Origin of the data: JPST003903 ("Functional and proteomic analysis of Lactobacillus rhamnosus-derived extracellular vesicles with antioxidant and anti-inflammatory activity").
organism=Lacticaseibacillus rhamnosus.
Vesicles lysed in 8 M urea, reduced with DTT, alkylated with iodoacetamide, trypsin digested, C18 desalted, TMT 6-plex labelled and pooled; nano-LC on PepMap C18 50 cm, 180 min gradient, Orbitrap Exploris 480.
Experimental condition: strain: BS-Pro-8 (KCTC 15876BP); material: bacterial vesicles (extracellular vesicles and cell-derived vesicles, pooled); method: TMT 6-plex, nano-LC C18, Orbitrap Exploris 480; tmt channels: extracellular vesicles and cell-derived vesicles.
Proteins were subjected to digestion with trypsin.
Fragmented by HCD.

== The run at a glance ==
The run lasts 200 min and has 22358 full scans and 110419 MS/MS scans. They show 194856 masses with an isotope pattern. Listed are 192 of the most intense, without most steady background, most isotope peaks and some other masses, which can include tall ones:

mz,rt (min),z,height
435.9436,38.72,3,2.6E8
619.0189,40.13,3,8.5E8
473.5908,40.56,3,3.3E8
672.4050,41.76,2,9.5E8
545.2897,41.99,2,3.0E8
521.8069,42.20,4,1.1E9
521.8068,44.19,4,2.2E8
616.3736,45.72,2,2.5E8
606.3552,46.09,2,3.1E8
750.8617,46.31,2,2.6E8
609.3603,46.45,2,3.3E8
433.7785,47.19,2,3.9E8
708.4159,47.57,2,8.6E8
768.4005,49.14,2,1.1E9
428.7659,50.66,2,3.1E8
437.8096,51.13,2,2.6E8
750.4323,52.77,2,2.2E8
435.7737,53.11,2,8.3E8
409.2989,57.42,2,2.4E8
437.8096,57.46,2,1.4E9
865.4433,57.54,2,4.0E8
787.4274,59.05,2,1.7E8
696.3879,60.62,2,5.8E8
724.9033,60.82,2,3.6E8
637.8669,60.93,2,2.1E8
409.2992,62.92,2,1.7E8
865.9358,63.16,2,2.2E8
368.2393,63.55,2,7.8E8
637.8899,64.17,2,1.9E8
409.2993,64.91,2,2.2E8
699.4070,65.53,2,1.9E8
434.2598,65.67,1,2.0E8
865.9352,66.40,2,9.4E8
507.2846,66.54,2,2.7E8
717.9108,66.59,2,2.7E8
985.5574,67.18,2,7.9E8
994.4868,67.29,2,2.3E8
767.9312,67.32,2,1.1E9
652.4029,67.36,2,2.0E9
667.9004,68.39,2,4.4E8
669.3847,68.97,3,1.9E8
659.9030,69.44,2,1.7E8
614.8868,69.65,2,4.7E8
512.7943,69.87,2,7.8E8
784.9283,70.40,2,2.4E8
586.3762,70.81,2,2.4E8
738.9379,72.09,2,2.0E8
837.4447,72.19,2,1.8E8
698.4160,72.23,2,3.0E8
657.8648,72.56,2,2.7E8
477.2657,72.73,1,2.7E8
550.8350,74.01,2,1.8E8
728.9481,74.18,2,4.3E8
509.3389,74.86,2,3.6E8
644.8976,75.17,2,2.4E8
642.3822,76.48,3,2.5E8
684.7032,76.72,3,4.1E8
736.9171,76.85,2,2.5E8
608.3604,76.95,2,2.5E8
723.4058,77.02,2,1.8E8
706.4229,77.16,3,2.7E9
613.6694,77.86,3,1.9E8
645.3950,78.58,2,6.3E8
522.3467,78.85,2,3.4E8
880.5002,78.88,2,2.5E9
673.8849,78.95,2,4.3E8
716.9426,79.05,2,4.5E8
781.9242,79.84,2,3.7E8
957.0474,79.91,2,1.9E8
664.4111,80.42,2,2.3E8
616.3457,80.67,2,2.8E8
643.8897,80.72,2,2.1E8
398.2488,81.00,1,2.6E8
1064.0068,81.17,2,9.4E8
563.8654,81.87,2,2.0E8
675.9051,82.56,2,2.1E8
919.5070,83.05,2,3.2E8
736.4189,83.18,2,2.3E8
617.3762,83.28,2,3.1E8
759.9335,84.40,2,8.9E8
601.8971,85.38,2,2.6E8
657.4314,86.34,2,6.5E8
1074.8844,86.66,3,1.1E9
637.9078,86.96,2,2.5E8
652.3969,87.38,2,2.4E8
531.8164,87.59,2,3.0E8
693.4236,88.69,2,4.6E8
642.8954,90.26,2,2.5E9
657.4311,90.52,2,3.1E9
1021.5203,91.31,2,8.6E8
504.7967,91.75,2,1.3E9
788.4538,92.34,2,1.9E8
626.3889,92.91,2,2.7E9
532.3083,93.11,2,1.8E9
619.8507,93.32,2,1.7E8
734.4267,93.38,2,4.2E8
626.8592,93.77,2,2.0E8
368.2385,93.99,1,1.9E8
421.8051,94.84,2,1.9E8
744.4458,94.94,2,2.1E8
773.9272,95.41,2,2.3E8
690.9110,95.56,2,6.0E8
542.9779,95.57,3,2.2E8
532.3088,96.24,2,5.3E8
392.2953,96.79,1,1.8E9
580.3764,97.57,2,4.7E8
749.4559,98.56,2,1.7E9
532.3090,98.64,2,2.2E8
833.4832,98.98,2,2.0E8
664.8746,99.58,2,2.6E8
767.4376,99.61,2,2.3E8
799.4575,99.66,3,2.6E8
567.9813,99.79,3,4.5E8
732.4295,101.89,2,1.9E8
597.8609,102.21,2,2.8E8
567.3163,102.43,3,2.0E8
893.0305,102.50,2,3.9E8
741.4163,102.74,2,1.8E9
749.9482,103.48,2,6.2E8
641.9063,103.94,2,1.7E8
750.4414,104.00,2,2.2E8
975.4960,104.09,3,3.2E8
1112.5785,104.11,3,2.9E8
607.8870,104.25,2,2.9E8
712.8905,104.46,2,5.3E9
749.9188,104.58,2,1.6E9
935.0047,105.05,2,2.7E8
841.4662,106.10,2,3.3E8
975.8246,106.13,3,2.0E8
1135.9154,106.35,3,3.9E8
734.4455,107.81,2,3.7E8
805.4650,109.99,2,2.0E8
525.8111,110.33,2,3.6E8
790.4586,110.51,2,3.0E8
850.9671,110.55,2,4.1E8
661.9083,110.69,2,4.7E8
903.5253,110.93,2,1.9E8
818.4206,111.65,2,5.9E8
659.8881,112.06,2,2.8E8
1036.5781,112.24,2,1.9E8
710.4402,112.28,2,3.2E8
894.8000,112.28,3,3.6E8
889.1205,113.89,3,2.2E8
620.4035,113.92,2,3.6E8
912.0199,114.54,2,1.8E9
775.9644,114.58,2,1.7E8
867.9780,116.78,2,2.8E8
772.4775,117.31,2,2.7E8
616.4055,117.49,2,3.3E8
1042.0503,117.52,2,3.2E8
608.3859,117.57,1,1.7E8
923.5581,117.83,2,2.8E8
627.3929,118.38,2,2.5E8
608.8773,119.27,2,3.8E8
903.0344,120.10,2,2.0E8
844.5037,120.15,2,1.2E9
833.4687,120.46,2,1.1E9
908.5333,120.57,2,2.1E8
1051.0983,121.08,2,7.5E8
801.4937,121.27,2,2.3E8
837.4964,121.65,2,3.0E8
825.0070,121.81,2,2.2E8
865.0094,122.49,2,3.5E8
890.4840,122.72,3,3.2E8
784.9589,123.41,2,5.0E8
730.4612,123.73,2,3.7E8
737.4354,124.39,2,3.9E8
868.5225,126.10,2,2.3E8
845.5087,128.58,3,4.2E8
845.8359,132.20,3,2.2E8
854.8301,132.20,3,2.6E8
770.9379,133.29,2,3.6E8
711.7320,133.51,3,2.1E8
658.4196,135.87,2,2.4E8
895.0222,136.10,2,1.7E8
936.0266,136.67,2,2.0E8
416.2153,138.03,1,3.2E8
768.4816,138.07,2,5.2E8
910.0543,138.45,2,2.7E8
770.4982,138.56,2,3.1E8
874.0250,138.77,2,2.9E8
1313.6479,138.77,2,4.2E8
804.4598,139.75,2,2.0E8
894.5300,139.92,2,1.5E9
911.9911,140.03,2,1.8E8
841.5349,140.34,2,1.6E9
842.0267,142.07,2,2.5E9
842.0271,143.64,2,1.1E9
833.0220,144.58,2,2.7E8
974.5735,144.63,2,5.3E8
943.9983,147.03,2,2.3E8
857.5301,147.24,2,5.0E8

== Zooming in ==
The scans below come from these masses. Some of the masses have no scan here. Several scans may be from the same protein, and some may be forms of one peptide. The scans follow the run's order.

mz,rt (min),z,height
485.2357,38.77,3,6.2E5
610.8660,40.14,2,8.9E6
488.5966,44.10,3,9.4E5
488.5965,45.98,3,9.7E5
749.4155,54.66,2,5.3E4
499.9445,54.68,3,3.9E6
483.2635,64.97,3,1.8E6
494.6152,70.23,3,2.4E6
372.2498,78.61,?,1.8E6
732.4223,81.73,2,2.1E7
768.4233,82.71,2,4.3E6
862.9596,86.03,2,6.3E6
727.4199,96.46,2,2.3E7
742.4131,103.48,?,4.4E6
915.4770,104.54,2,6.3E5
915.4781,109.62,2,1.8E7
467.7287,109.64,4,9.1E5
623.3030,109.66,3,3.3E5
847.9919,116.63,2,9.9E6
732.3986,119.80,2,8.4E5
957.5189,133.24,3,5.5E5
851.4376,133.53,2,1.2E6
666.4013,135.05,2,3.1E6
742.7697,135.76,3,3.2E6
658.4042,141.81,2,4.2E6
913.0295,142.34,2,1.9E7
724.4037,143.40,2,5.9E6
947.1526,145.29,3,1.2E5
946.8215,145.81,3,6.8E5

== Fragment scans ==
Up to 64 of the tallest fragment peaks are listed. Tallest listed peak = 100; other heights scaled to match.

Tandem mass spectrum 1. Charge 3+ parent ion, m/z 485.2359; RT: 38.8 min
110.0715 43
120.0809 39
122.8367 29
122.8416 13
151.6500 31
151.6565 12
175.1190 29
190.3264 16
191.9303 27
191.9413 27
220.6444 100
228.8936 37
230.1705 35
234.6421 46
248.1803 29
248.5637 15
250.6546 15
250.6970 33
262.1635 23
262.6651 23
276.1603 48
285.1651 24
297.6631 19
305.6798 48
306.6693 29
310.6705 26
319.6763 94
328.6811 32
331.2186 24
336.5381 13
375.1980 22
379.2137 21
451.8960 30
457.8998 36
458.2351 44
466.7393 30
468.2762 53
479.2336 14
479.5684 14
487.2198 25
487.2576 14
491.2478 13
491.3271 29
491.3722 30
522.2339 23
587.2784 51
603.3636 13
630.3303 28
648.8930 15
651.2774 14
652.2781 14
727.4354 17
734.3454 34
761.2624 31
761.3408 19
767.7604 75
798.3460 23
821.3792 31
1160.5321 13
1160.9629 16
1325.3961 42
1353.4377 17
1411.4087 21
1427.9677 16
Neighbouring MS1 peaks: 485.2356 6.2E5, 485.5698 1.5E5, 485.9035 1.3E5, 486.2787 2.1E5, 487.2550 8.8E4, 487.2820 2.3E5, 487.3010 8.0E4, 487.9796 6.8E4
Peak identities:
175.1190	y1
375.1980	y3
522.2339	y4
651.2774	y5
798.3460	y6
331.2186	b1
468.2762	b2
234.6421	b2^2
285.1651	b3^2
328.6811	b4^2
466.7393	b6^2
458.2351	y4-64
587.2784	y5-64
734.3454	y6-64
821.3792	y7-64
276.1603	b3-18^2
319.6763	b4-18^2
479.2336	parent-18^3
110.0715	immonium H
120.0809	immonium F
230.1705	whole tag
479.5684	parent-18^3 13C
Possible identities:
1) (tmt)-THTSFEM(ox)AER (high, 99%)
Source protein: Aspartate carbamoyltransferase (pyrB, A0A508Z707)

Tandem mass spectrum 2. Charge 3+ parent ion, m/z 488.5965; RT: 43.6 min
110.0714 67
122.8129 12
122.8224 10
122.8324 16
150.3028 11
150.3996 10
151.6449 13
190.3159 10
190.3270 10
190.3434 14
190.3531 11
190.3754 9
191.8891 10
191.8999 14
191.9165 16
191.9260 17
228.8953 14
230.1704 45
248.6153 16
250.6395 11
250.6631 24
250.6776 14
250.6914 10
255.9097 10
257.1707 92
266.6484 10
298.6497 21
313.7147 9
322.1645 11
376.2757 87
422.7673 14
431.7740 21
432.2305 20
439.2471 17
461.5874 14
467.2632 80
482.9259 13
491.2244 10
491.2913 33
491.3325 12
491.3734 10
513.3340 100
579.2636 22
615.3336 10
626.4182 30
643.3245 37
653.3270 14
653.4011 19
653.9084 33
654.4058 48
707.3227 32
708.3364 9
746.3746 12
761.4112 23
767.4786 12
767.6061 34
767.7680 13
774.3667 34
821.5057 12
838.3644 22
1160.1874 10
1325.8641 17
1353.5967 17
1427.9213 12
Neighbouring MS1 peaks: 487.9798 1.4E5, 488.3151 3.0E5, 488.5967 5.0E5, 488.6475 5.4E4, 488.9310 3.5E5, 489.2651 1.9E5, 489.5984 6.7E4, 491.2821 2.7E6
Peak identities:
376.2757	y1
513.3340	y2
257.1707	y2^2
626.4182	y3
313.7147	y3^2
432.2305	b2
579.2636	b3
707.3227	b4
838.3644	b5
643.3245	b4-64
774.3667	b5-64
467.2632	parent-64^3
482.9259	parent-17^3
110.0714	immonium H
230.1704	whole tag
Possible identities:
1) (tmt)-SDM(ox)QMLHK(tmt) (high, 99%)
Source protein: Aspartate carbamoyltransferase (pyrB, A0A508Z707)

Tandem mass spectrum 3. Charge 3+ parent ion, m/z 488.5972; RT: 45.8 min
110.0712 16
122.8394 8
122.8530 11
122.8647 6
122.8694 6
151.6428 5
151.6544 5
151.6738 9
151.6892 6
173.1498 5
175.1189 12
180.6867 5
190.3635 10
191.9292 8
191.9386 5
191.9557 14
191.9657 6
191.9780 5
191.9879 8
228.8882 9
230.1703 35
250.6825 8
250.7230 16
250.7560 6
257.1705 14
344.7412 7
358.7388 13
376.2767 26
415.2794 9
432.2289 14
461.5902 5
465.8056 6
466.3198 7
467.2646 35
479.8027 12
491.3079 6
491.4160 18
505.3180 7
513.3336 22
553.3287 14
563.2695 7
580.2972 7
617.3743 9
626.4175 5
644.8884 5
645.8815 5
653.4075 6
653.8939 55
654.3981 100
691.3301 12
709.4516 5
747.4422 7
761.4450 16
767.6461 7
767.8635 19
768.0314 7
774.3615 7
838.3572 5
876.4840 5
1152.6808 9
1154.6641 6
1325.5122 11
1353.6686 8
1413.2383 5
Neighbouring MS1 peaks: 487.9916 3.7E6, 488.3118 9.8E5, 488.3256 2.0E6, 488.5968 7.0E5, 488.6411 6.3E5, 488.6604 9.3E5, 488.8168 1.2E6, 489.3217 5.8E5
Same precursor as scan 2, but 2 min later. A modification may sit on another residue here, which would move the fragments between the two sites. Shared peaks include scan 2's b2, b5, y1, y2, y2^2 and y3.
Peak identities:
376.2767	y1
513.3336	y2
257.1705	y2^2
626.4175	y3
432.2289	b2
563.2695	b3
691.3301	b4
838.3572	b5
709.4516	y4-64
774.3615	b5-64
467.2646	parent-64^3
110.0712	immonium H
230.1703	whole tag
Possible identities:
1) (tmt)-SDMQM(ox)LHK(tmt) (high, 99%)
Source protein: Aspartate carbamoyltransferase (pyrB, A0A508Z707)

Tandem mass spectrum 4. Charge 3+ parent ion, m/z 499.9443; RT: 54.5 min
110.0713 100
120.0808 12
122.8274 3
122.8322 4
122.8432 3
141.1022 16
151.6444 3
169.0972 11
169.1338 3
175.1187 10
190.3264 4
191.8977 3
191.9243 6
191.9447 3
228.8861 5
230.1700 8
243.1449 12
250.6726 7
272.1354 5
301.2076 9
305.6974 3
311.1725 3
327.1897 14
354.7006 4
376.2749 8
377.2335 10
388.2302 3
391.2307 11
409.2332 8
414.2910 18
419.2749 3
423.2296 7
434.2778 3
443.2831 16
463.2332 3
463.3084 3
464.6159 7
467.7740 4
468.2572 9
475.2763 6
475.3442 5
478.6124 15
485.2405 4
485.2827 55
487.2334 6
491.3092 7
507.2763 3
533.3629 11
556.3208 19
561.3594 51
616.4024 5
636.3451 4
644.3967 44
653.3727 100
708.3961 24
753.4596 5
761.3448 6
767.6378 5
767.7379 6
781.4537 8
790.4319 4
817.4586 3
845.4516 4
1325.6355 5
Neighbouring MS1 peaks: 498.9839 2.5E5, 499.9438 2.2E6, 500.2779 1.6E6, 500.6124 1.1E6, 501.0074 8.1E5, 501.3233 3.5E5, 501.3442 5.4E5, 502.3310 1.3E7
Peak identities:
175.1187	y1
388.2302	y3
485.2827	y4
243.1449	y4^2
556.3208	y5
653.3727	y6
327.1897	y6^2
790.4319	y7
301.2076	b1
414.2910	b2
561.3594	b3
708.3961	b4
845.4516	b5
423.2296	b5^2
507.2763	b7^2
272.1354	y2-17
468.2572	y4-17
636.3451	y6-17
644.3967	b4-64
781.4537	b5-64
533.3629	a3
817.4586	a5
478.6124	parent-64^3
141.1022	PA-28 internal
169.0972	PA internal
311.1725	PVN internal
110.0713	immonium H
120.0808	immonium F
230.1700	whole tag
Possible identities:
1) (tmt)-AIFM(ox)HPAPVNR (high, 99%)
Source protein: Aspartate carbamoyltransferase (pyrB, A0A508Z707)

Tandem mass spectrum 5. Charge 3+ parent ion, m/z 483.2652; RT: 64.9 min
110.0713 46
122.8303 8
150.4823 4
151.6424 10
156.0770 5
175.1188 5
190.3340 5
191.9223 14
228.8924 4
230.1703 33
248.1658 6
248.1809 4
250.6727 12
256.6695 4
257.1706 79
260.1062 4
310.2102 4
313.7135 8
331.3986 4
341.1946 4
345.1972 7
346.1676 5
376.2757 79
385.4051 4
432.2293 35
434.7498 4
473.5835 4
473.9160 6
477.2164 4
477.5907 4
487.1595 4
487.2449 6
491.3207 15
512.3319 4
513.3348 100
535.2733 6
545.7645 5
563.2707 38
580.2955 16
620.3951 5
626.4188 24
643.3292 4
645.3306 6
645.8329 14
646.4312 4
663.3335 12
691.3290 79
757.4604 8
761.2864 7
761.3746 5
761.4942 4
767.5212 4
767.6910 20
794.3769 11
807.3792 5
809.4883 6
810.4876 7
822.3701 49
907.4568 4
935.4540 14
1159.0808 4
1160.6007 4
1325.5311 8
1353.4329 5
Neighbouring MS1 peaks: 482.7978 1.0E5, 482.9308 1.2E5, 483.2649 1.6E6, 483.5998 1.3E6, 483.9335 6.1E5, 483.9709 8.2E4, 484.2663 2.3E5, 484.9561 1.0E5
Relative to scan 2, the neutral mass is about 15.99 Da lighter. The peaks in common include that scan's b2, y1, y2, y2^2, y3 and y3^2. Moved by the same mass: that scan's b3 to 563.2707, b4 to 691.3290, b5 to 822.3701.
Peak identities:
376.2757	y1
513.3348	y2
257.1706	y2^2
626.4188	y3
313.7135	y3^2
757.4604	y4
432.2293	b2
563.2707	b3
691.3290	b4
822.3701	b5
935.4540	b6
434.7498	y5-17^2
535.2733	a3
663.3335	a4
794.3769	a5
907.4568	a6
477.5907	parent-17^3
260.1062	MQ internal
110.0713	immonium H
230.1703	whole tag
Possible identities:
1) (tmt)-SDMQMLHK(tmt) (high, 99%)
Source protein: Aspartate carbamoyltransferase (pyrB, A0A508Z707)

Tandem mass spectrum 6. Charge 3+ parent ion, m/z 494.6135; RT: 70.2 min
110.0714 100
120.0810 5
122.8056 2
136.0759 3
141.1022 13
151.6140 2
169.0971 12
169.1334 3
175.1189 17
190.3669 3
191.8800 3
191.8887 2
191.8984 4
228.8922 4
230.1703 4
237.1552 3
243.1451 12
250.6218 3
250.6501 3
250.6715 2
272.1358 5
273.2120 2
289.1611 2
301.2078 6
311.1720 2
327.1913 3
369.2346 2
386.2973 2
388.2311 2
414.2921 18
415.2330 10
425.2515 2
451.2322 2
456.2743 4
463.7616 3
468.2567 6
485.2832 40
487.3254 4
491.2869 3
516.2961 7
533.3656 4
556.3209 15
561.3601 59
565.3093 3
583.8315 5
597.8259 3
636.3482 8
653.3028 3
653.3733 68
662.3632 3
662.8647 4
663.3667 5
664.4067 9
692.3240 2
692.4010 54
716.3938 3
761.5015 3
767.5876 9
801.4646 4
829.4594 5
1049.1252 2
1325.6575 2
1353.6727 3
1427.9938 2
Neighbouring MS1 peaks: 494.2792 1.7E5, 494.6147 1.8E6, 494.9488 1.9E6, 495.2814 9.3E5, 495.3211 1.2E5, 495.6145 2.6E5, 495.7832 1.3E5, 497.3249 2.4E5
Relative to scan 4, the neutral mass is about 15.99 Da lighter. Recurring here: that scan's b3, y1, y3, y4, y4^2, y5, y6 and y6^2. Moved by the same mass, divided by the ion's charge: that scan's b4 to 692.4010, b5 to 829.4594, b5^2 to 415.2330.
Peak identities:
175.1189	y1
289.1611	y2
388.2311	y3
485.2832	y4
243.1451	y4^2
556.3209	y5
653.3733	y6
327.1913	y6^2
301.2078	b1
414.2921	b2
561.3601	b3
692.4010	b4
829.4594	b5
415.2330	b5^2
463.7616	b6^2
272.1358	y2-17
468.2567	y4-17
636.3482	y6-17
273.2120	a1
386.2973	a2
533.3656	a3
664.4067	a4
801.4646	a5
141.1022	PA-28 internal
169.0971	PA internal
311.1720	PVN internal
110.0714	immonium H
120.0810	immonium F
230.1703	whole tag
Possible identities:
1) (tmt)-AIFMHPAPVNR (high, 99%)
Source protein: Aspartate carbamoyltransferase (pyrB, A0A508Z707)

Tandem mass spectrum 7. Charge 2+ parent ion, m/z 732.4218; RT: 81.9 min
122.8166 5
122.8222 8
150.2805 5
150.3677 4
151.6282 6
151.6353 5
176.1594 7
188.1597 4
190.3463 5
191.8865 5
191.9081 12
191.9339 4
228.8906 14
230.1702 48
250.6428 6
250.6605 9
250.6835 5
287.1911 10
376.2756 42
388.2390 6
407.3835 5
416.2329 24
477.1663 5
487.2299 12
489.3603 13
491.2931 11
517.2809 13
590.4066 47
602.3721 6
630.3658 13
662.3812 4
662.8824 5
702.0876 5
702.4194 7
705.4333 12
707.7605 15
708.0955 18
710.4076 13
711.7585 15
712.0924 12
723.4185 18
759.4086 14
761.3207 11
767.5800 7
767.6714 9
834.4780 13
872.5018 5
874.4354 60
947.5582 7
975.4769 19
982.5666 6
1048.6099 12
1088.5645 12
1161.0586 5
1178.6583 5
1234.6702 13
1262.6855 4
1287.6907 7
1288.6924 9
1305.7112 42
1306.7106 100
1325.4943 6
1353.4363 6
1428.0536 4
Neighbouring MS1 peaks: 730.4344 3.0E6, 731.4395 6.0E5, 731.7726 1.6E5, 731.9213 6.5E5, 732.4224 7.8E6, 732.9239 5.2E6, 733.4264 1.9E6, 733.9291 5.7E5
Peak identities:
376.2756	y1
489.3603	y2
590.4066	y3
705.4333	y4
834.4780	y5
947.5582	y6
1048.6099	y7
287.1911	b1
416.2329	b2
517.2809	b3
630.3658	b4
759.4086	b5
874.4354	b6
975.4769	b7
1088.5645	b8
388.2390	a2
602.3721	a4
723.4185	parent-18^2
230.1702	whole tag
Possible identities:
1) (tmt)-GETLEDTIK(tmt) (high, 99%)
Source protein: Aspartate carbamoyltransferase (pyrB, A0A508Z707)

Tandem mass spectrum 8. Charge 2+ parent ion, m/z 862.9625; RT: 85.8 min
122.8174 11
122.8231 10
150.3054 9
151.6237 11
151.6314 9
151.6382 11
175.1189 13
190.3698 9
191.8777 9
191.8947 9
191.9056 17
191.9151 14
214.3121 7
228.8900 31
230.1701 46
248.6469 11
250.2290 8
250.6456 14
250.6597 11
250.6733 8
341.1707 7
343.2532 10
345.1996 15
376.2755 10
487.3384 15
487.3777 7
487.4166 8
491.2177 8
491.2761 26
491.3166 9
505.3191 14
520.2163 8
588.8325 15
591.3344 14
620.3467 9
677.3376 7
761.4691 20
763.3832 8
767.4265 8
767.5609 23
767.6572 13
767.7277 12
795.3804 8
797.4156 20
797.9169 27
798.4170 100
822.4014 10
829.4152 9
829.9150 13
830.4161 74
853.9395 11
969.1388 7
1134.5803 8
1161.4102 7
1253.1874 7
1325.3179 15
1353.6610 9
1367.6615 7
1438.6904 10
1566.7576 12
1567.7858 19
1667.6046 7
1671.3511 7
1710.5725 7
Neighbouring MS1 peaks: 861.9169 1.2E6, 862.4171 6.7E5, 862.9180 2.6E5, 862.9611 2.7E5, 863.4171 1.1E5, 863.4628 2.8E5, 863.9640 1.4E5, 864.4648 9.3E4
Peak identities:
376.2755	y1
505.3191	y2
620.3467	y3
1134.5803	y8
345.1996	b1
591.3344	b3
230.1701	whole tag
Possible identities:
1) (tmt)-DFVSAEQVDEK(tmt) (fairly high, 90%)
Source protein: Aspartate carbamoyltransferase (pyrB, A0A508Z707)

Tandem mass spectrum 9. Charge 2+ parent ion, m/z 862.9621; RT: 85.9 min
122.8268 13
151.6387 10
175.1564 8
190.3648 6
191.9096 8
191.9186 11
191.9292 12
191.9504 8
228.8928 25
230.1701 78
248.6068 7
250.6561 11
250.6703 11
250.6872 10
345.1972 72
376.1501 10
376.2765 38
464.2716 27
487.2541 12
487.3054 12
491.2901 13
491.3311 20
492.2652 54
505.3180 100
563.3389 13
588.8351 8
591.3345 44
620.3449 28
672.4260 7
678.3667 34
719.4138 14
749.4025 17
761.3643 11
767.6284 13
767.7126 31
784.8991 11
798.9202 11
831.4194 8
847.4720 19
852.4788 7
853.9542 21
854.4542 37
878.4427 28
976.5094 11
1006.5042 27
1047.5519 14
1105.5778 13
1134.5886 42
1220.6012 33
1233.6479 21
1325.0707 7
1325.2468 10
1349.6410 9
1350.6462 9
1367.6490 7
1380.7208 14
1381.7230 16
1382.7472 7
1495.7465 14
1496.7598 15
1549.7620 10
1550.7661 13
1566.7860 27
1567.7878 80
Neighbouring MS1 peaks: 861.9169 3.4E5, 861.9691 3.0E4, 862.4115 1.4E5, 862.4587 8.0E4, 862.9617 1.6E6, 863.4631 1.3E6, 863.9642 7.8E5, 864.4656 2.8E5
The same precursor as scan 8 and at about the same time. Recurring here: scan 8's b1, b3, y1, y2, y3 and y8.
Peak identities:
376.2765	y1
505.3180	y2
620.3449	y3
719.4138	y4
847.4720	y5
976.5094	y6
1047.5519	y7
1134.5886	y8
1233.6479	y9
1380.7208	y10
345.1972	b1
492.2652	b2
591.3345	b3
678.3667	b4
749.4025	b5
878.4427	b6
1006.5042	b7
1105.5778	b8
1220.6012	b9
1349.6410	b10
487.3054	y2-18
464.2716	a2
563.3389	a3
853.9542	parent-18^2
230.1701	whole tag
854.4542	parent-18^2 13C
1350.6462	b10 13C
1381.7230	y10 13C
Possible identities:
1) (tmt)-DFVSAEQVDEK(tmt) (high, 99%)
Source protein: Aspartate carbamoyltransferase (pyrB, A0A508Z707)

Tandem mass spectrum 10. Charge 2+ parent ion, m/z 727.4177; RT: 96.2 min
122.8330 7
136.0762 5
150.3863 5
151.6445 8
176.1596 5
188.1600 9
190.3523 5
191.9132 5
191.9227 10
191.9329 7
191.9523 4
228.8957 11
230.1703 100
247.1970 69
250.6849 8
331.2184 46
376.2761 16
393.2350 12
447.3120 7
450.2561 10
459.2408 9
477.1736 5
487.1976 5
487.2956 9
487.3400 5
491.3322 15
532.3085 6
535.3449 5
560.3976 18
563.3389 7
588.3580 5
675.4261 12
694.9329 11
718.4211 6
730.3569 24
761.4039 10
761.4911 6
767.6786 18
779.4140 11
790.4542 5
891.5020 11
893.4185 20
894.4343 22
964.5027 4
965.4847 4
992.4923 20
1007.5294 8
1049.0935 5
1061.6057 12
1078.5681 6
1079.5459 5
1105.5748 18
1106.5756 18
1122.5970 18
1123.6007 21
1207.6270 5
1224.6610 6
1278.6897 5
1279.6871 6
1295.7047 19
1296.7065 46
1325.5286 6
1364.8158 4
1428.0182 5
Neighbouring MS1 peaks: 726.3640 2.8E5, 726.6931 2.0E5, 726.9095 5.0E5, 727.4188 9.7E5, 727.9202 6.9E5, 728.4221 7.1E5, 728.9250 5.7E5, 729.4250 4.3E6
Peak identities:
376.2761	y1
447.3120	y2
560.3976	y3
675.4261	y4
790.4542	y5
891.5020	y6
1061.6057	y8
393.2350	b1
450.2561	b2
563.3389	b3
779.4140	b5
894.4343	b6
1007.5294	b7
1078.5681	b8
761.4039	b5-18
535.3449	a3
718.4211	parent-18^2
136.0762	immonium Y
230.1703	whole tag
Possible identities:
1) (tmt)-YGITDDLAK(tmt) (high, 99%)
Source protein: Aspartate carbamoyltransferase (pyrB, A0A508Z707)

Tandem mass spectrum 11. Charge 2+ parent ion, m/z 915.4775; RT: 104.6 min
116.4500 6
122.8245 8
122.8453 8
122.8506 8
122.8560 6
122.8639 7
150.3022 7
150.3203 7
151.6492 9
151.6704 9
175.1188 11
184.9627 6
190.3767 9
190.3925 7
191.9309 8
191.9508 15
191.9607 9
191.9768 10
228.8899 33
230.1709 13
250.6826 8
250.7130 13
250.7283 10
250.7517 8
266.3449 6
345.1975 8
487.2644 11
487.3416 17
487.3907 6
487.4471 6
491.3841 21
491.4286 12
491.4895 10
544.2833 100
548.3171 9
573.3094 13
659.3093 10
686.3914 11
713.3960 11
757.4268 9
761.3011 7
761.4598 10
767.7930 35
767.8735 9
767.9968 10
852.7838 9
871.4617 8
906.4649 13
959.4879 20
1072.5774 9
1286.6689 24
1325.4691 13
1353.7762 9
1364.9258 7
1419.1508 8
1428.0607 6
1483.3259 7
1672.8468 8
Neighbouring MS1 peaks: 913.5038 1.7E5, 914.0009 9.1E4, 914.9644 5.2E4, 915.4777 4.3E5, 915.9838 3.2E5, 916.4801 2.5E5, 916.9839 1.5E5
Peak identities:
175.1188	y1
487.2644	y4
544.2833	y5
659.3093	y6
871.4617	y8
345.1975	b1
573.3094	b3
686.3914	b4
757.4268	b5
959.4879	b7
1072.5774	b8
1286.6689	b10
906.4649	parent-18^2
230.1709	whole tag
Possible identities:
1) (tmt)-DVELASDLVDGPQSR (high, 99%)
Source protein: Aspartate carbamoyltransferase (pyrB, A0A508Z707)

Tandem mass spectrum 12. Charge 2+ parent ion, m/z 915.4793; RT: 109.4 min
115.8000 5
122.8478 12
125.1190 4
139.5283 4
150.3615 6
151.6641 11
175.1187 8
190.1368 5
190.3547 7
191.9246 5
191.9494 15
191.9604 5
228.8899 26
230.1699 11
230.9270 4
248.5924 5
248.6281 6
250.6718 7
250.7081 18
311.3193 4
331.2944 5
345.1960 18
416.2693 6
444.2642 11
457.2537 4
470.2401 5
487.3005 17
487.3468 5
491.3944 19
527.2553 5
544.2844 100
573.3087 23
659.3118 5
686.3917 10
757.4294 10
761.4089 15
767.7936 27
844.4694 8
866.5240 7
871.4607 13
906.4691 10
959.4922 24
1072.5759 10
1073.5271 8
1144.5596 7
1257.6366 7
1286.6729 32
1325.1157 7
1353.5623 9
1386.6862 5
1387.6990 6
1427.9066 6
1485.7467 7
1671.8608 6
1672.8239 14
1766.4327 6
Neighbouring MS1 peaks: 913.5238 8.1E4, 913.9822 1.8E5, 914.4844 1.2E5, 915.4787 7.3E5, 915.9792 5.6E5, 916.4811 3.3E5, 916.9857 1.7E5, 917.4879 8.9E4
The same precursor as scan 11, but 5 min later. The peaks in common include that scan's b5, b7, b8, b10, y1, y5, y6 and y8.
Peak identities:
175.1187	y1
544.2844	y5
659.3118	y6
871.4607	y8
1073.5271	y10
1144.5596	y11
1257.6366	y12
1386.6862	y13
1485.7467	y14
345.1960	b1
444.2642	b2
573.3087	b3
686.3917	b4
757.4294	b5
844.4694	b6
959.4922	b7
1072.5759	b8
1286.6729	b10
470.2401	y4-17
527.2553	y5-17
416.2693	a2
906.4691	parent-18^2
230.1699	whole tag
1387.6990	y13 13C
Possible identities:
1) (tmt)-DVELASDLVDGPQSR (high, 99%)
Source protein: Aspartate carbamoyltransferase (pyrB, A0A508Z707)

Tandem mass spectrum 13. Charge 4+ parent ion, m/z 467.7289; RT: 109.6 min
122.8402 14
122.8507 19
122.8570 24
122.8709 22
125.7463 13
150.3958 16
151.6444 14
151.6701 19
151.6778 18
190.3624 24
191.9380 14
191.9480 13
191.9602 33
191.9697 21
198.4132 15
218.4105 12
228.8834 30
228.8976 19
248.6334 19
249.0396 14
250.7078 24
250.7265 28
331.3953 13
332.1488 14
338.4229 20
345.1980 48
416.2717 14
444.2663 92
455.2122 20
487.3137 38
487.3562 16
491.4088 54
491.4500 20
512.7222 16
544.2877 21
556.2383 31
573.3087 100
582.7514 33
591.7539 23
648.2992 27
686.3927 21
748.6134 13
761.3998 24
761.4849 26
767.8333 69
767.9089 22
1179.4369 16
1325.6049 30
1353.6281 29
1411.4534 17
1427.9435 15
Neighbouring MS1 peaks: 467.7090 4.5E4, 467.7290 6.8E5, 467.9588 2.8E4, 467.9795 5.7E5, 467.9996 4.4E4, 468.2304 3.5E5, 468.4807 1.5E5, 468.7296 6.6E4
Relative to scan 12, the neutral mass is about 37.94 Da heavier. Shared peaks include that scan's b1, b2, b3, b4 and y5.
Peak identities:
544.2877	y5
455.2122	y8^2
512.7222	y9^2
556.2383	y10^2
591.7539	y11^2
648.2992	y12^2
345.1980	b1
444.2663	b2
573.3087	b3
686.3927	b4
582.7514	y11-18^2
416.2717	a2
Possible identities:
1) (tmt)-DVELASDLVDGPQSR + a calcium ion in place of two protons (+37.947 Da) (site open) (fairly high, 90%)
Source protein: Aspartate carbamoyltransferase (pyrB, A0A508Z707)

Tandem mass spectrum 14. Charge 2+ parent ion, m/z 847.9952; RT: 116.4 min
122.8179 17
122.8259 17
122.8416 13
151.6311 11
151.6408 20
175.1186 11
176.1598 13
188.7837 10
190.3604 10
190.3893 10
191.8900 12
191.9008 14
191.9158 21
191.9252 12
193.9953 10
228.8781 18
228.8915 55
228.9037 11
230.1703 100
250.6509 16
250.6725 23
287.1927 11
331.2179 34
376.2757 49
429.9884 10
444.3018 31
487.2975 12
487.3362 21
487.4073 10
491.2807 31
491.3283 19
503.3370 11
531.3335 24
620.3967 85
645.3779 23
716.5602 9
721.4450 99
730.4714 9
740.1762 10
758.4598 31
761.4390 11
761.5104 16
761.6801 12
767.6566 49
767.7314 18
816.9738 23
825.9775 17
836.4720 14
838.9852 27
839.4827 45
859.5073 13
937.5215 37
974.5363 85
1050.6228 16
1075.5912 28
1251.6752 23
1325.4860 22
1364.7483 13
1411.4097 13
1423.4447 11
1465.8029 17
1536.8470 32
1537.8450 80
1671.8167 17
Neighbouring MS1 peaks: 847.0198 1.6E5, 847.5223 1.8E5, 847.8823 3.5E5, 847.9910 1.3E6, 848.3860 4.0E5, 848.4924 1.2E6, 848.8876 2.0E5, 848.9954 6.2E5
Peak identities:
376.2757	y1
620.3967	y3
721.4450	y4
836.4720	y5
937.5215	y6
1251.6752	y9
331.2179	b1
444.3018	b2
531.3335	b3
645.3779	b4
758.4598	b5
859.5073	b6
974.5363	b7
1075.5912	b8
503.3370	a3
838.9852	parent-18^2
839.4827	parent-17^2
230.1703	whole tag
Possible identities:
1) (tmt)-TLSNLTDTPFK(tmt) (high, 99%)
Source protein: Aspartate carbamoyltransferase (pyrB, A0A508Z707)

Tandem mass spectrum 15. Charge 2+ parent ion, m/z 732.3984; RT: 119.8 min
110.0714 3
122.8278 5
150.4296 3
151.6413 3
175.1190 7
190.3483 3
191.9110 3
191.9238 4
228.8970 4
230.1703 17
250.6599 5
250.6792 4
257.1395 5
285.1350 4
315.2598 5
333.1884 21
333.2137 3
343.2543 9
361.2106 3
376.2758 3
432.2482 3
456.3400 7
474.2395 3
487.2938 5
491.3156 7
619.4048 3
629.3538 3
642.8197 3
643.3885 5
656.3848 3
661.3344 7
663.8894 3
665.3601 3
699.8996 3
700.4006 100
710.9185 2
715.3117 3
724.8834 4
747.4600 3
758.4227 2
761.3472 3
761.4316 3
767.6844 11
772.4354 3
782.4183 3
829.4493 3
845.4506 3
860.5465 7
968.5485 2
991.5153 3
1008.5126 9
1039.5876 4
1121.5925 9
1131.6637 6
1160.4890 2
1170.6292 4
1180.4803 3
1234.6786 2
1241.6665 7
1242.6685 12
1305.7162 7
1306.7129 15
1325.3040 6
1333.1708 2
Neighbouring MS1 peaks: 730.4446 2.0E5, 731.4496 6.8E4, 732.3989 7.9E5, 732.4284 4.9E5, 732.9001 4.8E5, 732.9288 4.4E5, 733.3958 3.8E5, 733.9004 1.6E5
Peak identities:
175.1190	y1
643.3885	y6
772.4354	y7
361.2106	b1
432.2482	b2
991.5153	b7
968.5485	y9-64
1039.5876	y10-64
333.2137	a1
700.4006	parent-64^2
230.1703	whole tag
Possible identities:
1) (tmt)-MAM(ox)LEAVINAR (fairly high, 90%)
Source protein: Aspartate carbamoyltransferase (pyrB, A0A508Z707)

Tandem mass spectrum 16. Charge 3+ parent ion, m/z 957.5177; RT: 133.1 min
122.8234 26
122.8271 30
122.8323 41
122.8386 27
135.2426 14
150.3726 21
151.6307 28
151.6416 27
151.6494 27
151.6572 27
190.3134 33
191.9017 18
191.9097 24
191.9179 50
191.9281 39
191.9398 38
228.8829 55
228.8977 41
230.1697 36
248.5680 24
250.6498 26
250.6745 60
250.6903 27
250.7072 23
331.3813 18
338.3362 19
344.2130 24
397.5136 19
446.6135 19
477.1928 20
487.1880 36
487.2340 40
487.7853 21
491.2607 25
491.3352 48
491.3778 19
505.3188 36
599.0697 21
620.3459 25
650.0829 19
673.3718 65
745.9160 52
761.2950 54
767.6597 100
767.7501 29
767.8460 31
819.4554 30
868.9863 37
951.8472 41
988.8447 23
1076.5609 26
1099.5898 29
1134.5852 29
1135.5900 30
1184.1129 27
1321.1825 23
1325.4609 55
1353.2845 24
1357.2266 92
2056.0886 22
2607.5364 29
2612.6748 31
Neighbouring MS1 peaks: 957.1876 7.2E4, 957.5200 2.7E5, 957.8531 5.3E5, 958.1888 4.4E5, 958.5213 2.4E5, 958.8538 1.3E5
Relative to scan 8, the neutral mass is about 1145.62 Da heavier. Recurring here: scan 8's y2, y3 and y8.
Peak identities:
505.3188	y2
620.3459	y3
1134.5852	y8
1099.5898	y15^2
344.2130	b1
673.3718	b4
745.9160	b9^2
819.4554	b10^2
868.9863	b11^2
1076.5609	b15^2
951.8472	parent-17^3
230.1697	whole tag
1135.5900	y8 13C
Possible identities:
1) (tmt)-NLTDTPFK(tmt)DFVSAEQVDEK(tmt) (fairly high, 90%)
Source protein: Aspartate carbamoyltransferase (pyrB, A0A508Z707)

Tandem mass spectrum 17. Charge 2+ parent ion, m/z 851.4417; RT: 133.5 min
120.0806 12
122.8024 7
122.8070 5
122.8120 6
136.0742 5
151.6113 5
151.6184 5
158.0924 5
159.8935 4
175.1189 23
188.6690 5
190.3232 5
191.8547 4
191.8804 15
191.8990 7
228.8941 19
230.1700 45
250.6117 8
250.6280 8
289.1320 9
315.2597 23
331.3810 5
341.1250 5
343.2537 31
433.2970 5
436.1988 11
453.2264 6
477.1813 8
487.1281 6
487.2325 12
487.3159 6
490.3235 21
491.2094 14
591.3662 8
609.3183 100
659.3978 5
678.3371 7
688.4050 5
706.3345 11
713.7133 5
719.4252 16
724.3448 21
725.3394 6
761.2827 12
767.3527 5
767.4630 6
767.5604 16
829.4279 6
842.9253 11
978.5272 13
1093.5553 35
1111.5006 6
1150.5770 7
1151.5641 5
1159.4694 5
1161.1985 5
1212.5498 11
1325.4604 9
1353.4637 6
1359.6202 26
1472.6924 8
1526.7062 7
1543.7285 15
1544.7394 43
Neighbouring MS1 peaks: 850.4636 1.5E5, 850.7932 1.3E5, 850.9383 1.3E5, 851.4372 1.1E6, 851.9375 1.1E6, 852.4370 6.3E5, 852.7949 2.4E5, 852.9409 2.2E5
Peak identities:
175.1189	y1
453.2264	y3
609.3183	y5
724.3448	y6
1111.5006	y9
1212.5498	y10
1359.6202	y11
343.2537	b1
490.3235	b2
591.3662	b3
719.4252	b4
978.5272	b6
1093.5553	b7
1150.5770	b8
158.0924	y1-17
289.1320	y2-17
436.1988	y3-17
315.2597	a1
842.9253	parent-17^2
120.0806	immonium F
230.1700	whole tag
Possible identities:
1) (tmt)-IFTQMQN(deam)GVFMR (high, 99%)
Source protein: Aspartate carbamoyltransferase (pyrB, A0A508Z707)

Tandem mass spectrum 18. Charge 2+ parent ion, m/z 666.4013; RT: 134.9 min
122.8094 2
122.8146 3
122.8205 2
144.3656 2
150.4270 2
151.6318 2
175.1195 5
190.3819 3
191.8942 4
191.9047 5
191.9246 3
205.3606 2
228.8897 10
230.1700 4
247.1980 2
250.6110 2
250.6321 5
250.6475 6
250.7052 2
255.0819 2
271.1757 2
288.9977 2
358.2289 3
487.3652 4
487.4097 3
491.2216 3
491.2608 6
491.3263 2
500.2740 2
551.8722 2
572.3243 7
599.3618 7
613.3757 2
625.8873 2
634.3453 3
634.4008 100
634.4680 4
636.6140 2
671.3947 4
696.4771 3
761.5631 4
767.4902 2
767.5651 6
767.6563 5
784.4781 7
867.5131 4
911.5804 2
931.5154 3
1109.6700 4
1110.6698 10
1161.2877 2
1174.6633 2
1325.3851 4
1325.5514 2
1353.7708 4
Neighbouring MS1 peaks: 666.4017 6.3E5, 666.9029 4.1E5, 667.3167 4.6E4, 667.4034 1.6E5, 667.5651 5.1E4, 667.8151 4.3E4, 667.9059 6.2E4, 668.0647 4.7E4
Peak identities:
175.1195	y1
358.2289	b1
572.3243	b3
671.3947	b4
784.4781	b5
931.5154	b6
271.1757	y2-17
696.4771	y6-64
867.5131	b6-64
634.4008	parent-64^2
230.1700	whole tag
Possible identities:
1) (tmt)-QVDVLM(ox)LLR (fairly high, 90%)
Source protein: Aspartate carbamoyltransferase (pyrB, A0A508Z707)

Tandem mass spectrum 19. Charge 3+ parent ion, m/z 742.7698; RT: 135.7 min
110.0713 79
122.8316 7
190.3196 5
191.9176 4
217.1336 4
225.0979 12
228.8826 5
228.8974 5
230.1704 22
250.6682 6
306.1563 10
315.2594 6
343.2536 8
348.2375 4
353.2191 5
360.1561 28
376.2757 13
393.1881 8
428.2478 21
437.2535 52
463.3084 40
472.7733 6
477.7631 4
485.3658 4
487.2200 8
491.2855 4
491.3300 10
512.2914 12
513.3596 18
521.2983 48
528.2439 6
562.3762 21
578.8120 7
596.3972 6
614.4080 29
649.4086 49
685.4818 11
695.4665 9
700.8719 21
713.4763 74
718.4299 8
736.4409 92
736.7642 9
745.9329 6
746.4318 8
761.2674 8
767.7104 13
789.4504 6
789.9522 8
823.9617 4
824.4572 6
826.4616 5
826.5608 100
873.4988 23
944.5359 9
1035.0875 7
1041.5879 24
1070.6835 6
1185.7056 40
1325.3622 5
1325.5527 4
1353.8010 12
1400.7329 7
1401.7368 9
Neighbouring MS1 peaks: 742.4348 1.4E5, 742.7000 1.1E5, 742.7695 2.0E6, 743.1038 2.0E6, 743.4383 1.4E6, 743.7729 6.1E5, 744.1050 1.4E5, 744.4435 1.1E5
Peak identities:
376.2757	y1
463.3084	y2
562.3762	y3
649.4086	y4
736.4409	y5
873.4988	y6
437.2535	y6^2
944.5359	y7
472.7733	y7^2
1041.5879	y8
521.2983	y8^2
578.8120	y9^2
1400.7329	y11
700.8719	y11^2
343.2536	b1
513.3596	b3
614.4080	b4
713.4763	b5
826.5608	b6
1070.6835	b8
1185.7056	b9
1353.8010	b11
745.9329	b12^2
789.4504	b13^2
718.4299	y5-18
428.2478	y6-18^2
512.2914	y8-18^2
596.3972	b4-18
695.4665	b5-18
823.9617	b14-18^2
315.2594	a1
485.3658	a3
685.4818	a5
736.7642	parent-18^3
225.0979	HS internal
306.1563	PAH internal
360.1561	PFD internal
393.1881	PAHS internal
528.2439	PFDPA internal
110.0713	immonium H
230.1704	whole tag
746.4318	b12^2 13C
789.9522	b13^2 13C
824.4572	b14-18^2 13C
1401.7368	y11 13C
Possible identities:
1) (tmt)-LGLTVIPFDPAHSSVSK(tmt) (high, 99%)
Source protein: Aspartate carbamoyltransferase (pyrB, A0A508Z707)

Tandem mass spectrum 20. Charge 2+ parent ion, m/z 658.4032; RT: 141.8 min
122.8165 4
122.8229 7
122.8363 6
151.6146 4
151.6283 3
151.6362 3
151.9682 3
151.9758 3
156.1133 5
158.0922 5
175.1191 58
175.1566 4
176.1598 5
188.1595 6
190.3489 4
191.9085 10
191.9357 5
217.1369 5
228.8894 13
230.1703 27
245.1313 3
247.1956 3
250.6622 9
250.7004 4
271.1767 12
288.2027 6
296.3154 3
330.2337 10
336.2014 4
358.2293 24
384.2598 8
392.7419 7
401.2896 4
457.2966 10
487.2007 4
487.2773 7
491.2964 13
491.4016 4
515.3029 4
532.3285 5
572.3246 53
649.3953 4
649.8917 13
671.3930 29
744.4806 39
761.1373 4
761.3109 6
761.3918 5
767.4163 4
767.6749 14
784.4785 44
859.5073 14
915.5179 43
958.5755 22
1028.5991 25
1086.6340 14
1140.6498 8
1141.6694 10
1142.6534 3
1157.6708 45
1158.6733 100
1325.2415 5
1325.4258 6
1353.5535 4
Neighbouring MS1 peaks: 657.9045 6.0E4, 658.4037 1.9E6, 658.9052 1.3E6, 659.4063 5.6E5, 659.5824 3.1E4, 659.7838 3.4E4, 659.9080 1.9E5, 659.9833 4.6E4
Relative to scan 18, this peptide measures about 16.00 Da lighter. Recurring here: scan 18's b1, b3, b4, b5 and y1. Shifted by that mass: that scan's b6 to 915.5179.
Peak identities:
175.1191	y1
288.2027	y2
401.2896	y3
532.3285	y4
744.4806	y6
859.5073	y7
958.5755	y8
358.2293	b1
457.2966	b2
572.3246	b3
671.3930	b4
784.4785	b5
915.5179	b6
1028.5991	b7
158.0922	y1-17
271.1767	y2-17
384.2598	y3-17
515.3029	y4-17
330.2337	a1
649.3953	parent-18^2
649.8917	parent-17^2
217.1369	LM-28 internal
245.1313	LM internal
230.1703	whole tag
Possible identities:
1) (tmt)-QVDVLMLLR (high, 99%)
Source protein: Aspartate carbamoyltransferase (pyrB, A0A508Z707)

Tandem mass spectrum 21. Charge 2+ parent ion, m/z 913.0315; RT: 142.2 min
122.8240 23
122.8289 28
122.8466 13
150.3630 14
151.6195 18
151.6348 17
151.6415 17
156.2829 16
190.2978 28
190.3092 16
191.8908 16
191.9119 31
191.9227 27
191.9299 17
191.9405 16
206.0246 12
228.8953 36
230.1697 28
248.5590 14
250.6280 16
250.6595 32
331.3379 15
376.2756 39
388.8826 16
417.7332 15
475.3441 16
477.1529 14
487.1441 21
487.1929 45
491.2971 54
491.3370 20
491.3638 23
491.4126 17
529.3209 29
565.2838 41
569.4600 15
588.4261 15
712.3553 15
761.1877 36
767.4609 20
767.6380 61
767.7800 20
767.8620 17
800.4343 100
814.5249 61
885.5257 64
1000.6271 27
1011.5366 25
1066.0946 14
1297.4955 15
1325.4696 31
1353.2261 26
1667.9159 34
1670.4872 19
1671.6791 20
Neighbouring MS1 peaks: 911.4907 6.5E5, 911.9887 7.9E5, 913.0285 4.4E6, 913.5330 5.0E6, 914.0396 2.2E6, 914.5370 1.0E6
Peak identities:
376.2756	y1
475.3441	y2
588.4261	y3
814.5249	y5
1000.6271	y7
565.2838	b3
712.3553	b4
1011.5366	b7
230.1697	whole tag
Possible identities:
1) (tmt)-YGDFISVPELVK(tmt) (high, 99%)
Source protein: Aspartate carbamoyltransferase (pyrB, A0A508Z707)

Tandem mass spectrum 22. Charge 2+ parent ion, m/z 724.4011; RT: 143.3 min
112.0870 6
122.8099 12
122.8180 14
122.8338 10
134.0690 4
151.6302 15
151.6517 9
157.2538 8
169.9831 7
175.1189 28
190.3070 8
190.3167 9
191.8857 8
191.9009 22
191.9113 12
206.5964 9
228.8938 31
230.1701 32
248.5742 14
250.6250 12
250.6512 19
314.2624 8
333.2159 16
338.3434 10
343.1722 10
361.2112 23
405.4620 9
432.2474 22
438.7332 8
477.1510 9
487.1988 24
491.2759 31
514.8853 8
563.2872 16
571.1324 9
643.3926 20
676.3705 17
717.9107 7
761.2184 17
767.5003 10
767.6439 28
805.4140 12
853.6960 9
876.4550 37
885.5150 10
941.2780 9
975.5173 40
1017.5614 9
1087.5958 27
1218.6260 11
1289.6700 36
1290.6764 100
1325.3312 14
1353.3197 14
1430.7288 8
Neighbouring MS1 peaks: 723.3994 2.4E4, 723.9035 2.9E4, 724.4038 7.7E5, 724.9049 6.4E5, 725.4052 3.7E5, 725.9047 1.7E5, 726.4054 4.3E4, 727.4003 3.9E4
Compared with scan 15, this peptide measures about 15.99 Da lighter. The peaks in common include scan 15's b1, b2, y1 and y6. Moved by the same mass: scan 15's b7 to 975.5173.
Peak identities:
175.1189	y1
643.3926	y6
885.5150	y8
1087.5958	y10
361.2112	b1
432.2474	b2
563.2872	b3
676.3705	b4
805.4140	b5
876.4550	b6
975.5173	b7
343.1722	y3-17
333.2159	a1
112.0870	immonium R-17
230.1701	whole tag
Possible identities:
1) (tmt)-MAMLEAVINAR (high, 99%)
Source protein: Aspartate carbamoyltransferase (pyrB, A0A508Z707)

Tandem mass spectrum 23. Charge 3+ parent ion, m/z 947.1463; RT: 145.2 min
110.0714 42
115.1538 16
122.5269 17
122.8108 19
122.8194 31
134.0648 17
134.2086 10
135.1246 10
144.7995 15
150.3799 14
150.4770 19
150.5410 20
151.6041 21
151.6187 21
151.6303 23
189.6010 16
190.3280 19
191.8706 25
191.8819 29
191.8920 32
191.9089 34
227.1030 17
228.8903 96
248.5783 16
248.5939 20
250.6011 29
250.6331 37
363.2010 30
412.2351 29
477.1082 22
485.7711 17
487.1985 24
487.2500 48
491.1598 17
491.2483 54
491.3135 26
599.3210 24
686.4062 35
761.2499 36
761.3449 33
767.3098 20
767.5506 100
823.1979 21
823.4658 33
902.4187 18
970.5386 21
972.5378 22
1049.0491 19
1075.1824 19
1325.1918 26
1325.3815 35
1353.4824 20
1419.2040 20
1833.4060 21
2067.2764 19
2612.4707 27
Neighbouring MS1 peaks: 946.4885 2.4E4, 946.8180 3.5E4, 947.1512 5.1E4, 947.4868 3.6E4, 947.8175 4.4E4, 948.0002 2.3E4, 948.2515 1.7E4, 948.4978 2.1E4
Peak identities: no assignments
Possible identities: no peptide assigned

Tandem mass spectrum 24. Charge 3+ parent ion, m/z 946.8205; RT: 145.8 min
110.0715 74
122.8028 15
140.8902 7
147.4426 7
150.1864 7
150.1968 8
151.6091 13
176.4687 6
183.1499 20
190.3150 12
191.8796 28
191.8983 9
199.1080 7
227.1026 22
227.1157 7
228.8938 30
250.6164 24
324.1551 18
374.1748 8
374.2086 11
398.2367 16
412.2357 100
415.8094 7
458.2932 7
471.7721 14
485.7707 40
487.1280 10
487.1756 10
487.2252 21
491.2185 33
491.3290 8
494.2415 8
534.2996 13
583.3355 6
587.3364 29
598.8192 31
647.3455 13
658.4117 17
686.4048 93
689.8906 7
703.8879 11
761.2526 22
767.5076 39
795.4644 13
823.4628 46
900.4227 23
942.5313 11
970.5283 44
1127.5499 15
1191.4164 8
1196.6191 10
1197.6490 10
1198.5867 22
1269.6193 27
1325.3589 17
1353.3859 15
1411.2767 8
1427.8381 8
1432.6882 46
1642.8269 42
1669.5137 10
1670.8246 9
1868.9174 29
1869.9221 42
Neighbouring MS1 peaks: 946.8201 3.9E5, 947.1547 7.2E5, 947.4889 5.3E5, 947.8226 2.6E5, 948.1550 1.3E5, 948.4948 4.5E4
Peak identities:
900.4227	y7
1127.5499	y9
1198.5867	y10
1269.6193	y11
1432.6882	y12
1642.8269	y14
1868.9174	y16
587.3364	b4
686.4048	b5
823.4628	b6
412.2357	b6^2
970.5283	b7
485.7707	b7^2
534.2996	b8^2
1196.6191	b9
598.8192	b9^2
647.3455	b10^2
703.8879	b11^2
458.2932	a3
658.4117	a5
795.4644	a6
942.5313	a7
199.1080	PE-28 internal
227.1026	PE internal
324.1551	PEP internal
374.1748	FPE internal
374.2086	PIY internal
110.0715	immonium H
1869.9221	y16 13C
Possible identities:
1) (tmt)-AGQTVHFPEPIYAANLFFENSTR (high, 99%)
Source protein: Aspartate carbamoyltransferase (pyrB, A0A508Z707)

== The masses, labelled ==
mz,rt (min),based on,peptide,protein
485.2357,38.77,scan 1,(tmt)-THTSFEM(ox)AER,pyrB
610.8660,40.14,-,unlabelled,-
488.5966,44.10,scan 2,(tmt)-SDM(ox)QMLHK(tmt),pyrB
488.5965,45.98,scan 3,(tmt)-SDMQM(ox)LHK(tmt),pyrB
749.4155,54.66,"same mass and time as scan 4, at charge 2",(tmt)-AIFM(ox)HPAPVNR,pyrB
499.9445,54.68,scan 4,(tmt)-AIFM(ox)HPAPVNR,pyrB
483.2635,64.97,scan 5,(tmt)-SDMQMLHK(tmt),pyrB
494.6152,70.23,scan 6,(tmt)-AIFMHPAPVNR,pyrB
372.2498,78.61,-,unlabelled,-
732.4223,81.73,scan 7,(tmt)-GETLEDTIK(tmt),pyrB
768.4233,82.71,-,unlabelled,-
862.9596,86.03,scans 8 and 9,(tmt)-DFVSAEQVDEK(tmt),pyrB
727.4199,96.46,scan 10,(tmt)-YGITDDLAK(tmt),pyrB
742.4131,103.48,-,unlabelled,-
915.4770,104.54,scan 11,(tmt)-DVELASDLVDGPQSR,pyrB
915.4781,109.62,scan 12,(tmt)-DVELASDLVDGPQSR,pyrB
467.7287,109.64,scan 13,(tmt)-DVELASDLVDGPQSR with a calcium ion in place of two protons (+37.947 Da); the site is not settled,pyrB
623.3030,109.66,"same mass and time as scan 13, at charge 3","(tmt)-DVELASDLVDGPQSR plus a calcium ion in place of two protons (+37.947 Da), site not determined",pyrB
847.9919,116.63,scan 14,(tmt)-TLSNLTDTPFK(tmt),pyrB
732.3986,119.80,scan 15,(tmt)-MAM(ox)LEAVINAR,pyrB
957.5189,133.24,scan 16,(tmt)-NLTDTPFK(tmt)DFVSAEQVDEK(tmt),pyrB
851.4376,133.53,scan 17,(tmt)-IFTQMQN(deam)GVFMR,pyrB
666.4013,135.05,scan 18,(tmt)-QVDVLM(ox)LLR,pyrB
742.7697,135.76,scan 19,(tmt)-LGLTVIPFDPAHSSVSK(tmt),pyrB
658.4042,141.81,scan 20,(tmt)-QVDVLMLLR,pyrB
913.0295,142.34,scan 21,(tmt)-YGDFISVPELVK(tmt),pyrB
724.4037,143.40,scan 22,(tmt)-MAMLEAVINAR,pyrB
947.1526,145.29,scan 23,unlabelled,-
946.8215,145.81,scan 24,(tmt)-AGQTVHFPEPIYAANLFFENSTR,pyrB

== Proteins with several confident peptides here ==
- Scans 1, 2, 3, 4, 5, 6, 7, 8, 9, 10, 11, 12, 13, 14, 15, 16, 17, 18, 19, 20, 21, 22 and 24: 15 peptides of Aspartate carbamoyltransferase (pyrB, A0A508Z707). These scans cover residues 2-23, 37-69, 71-96, 175-182, 203-223, 246-254 and 260-308 of its 313 residues.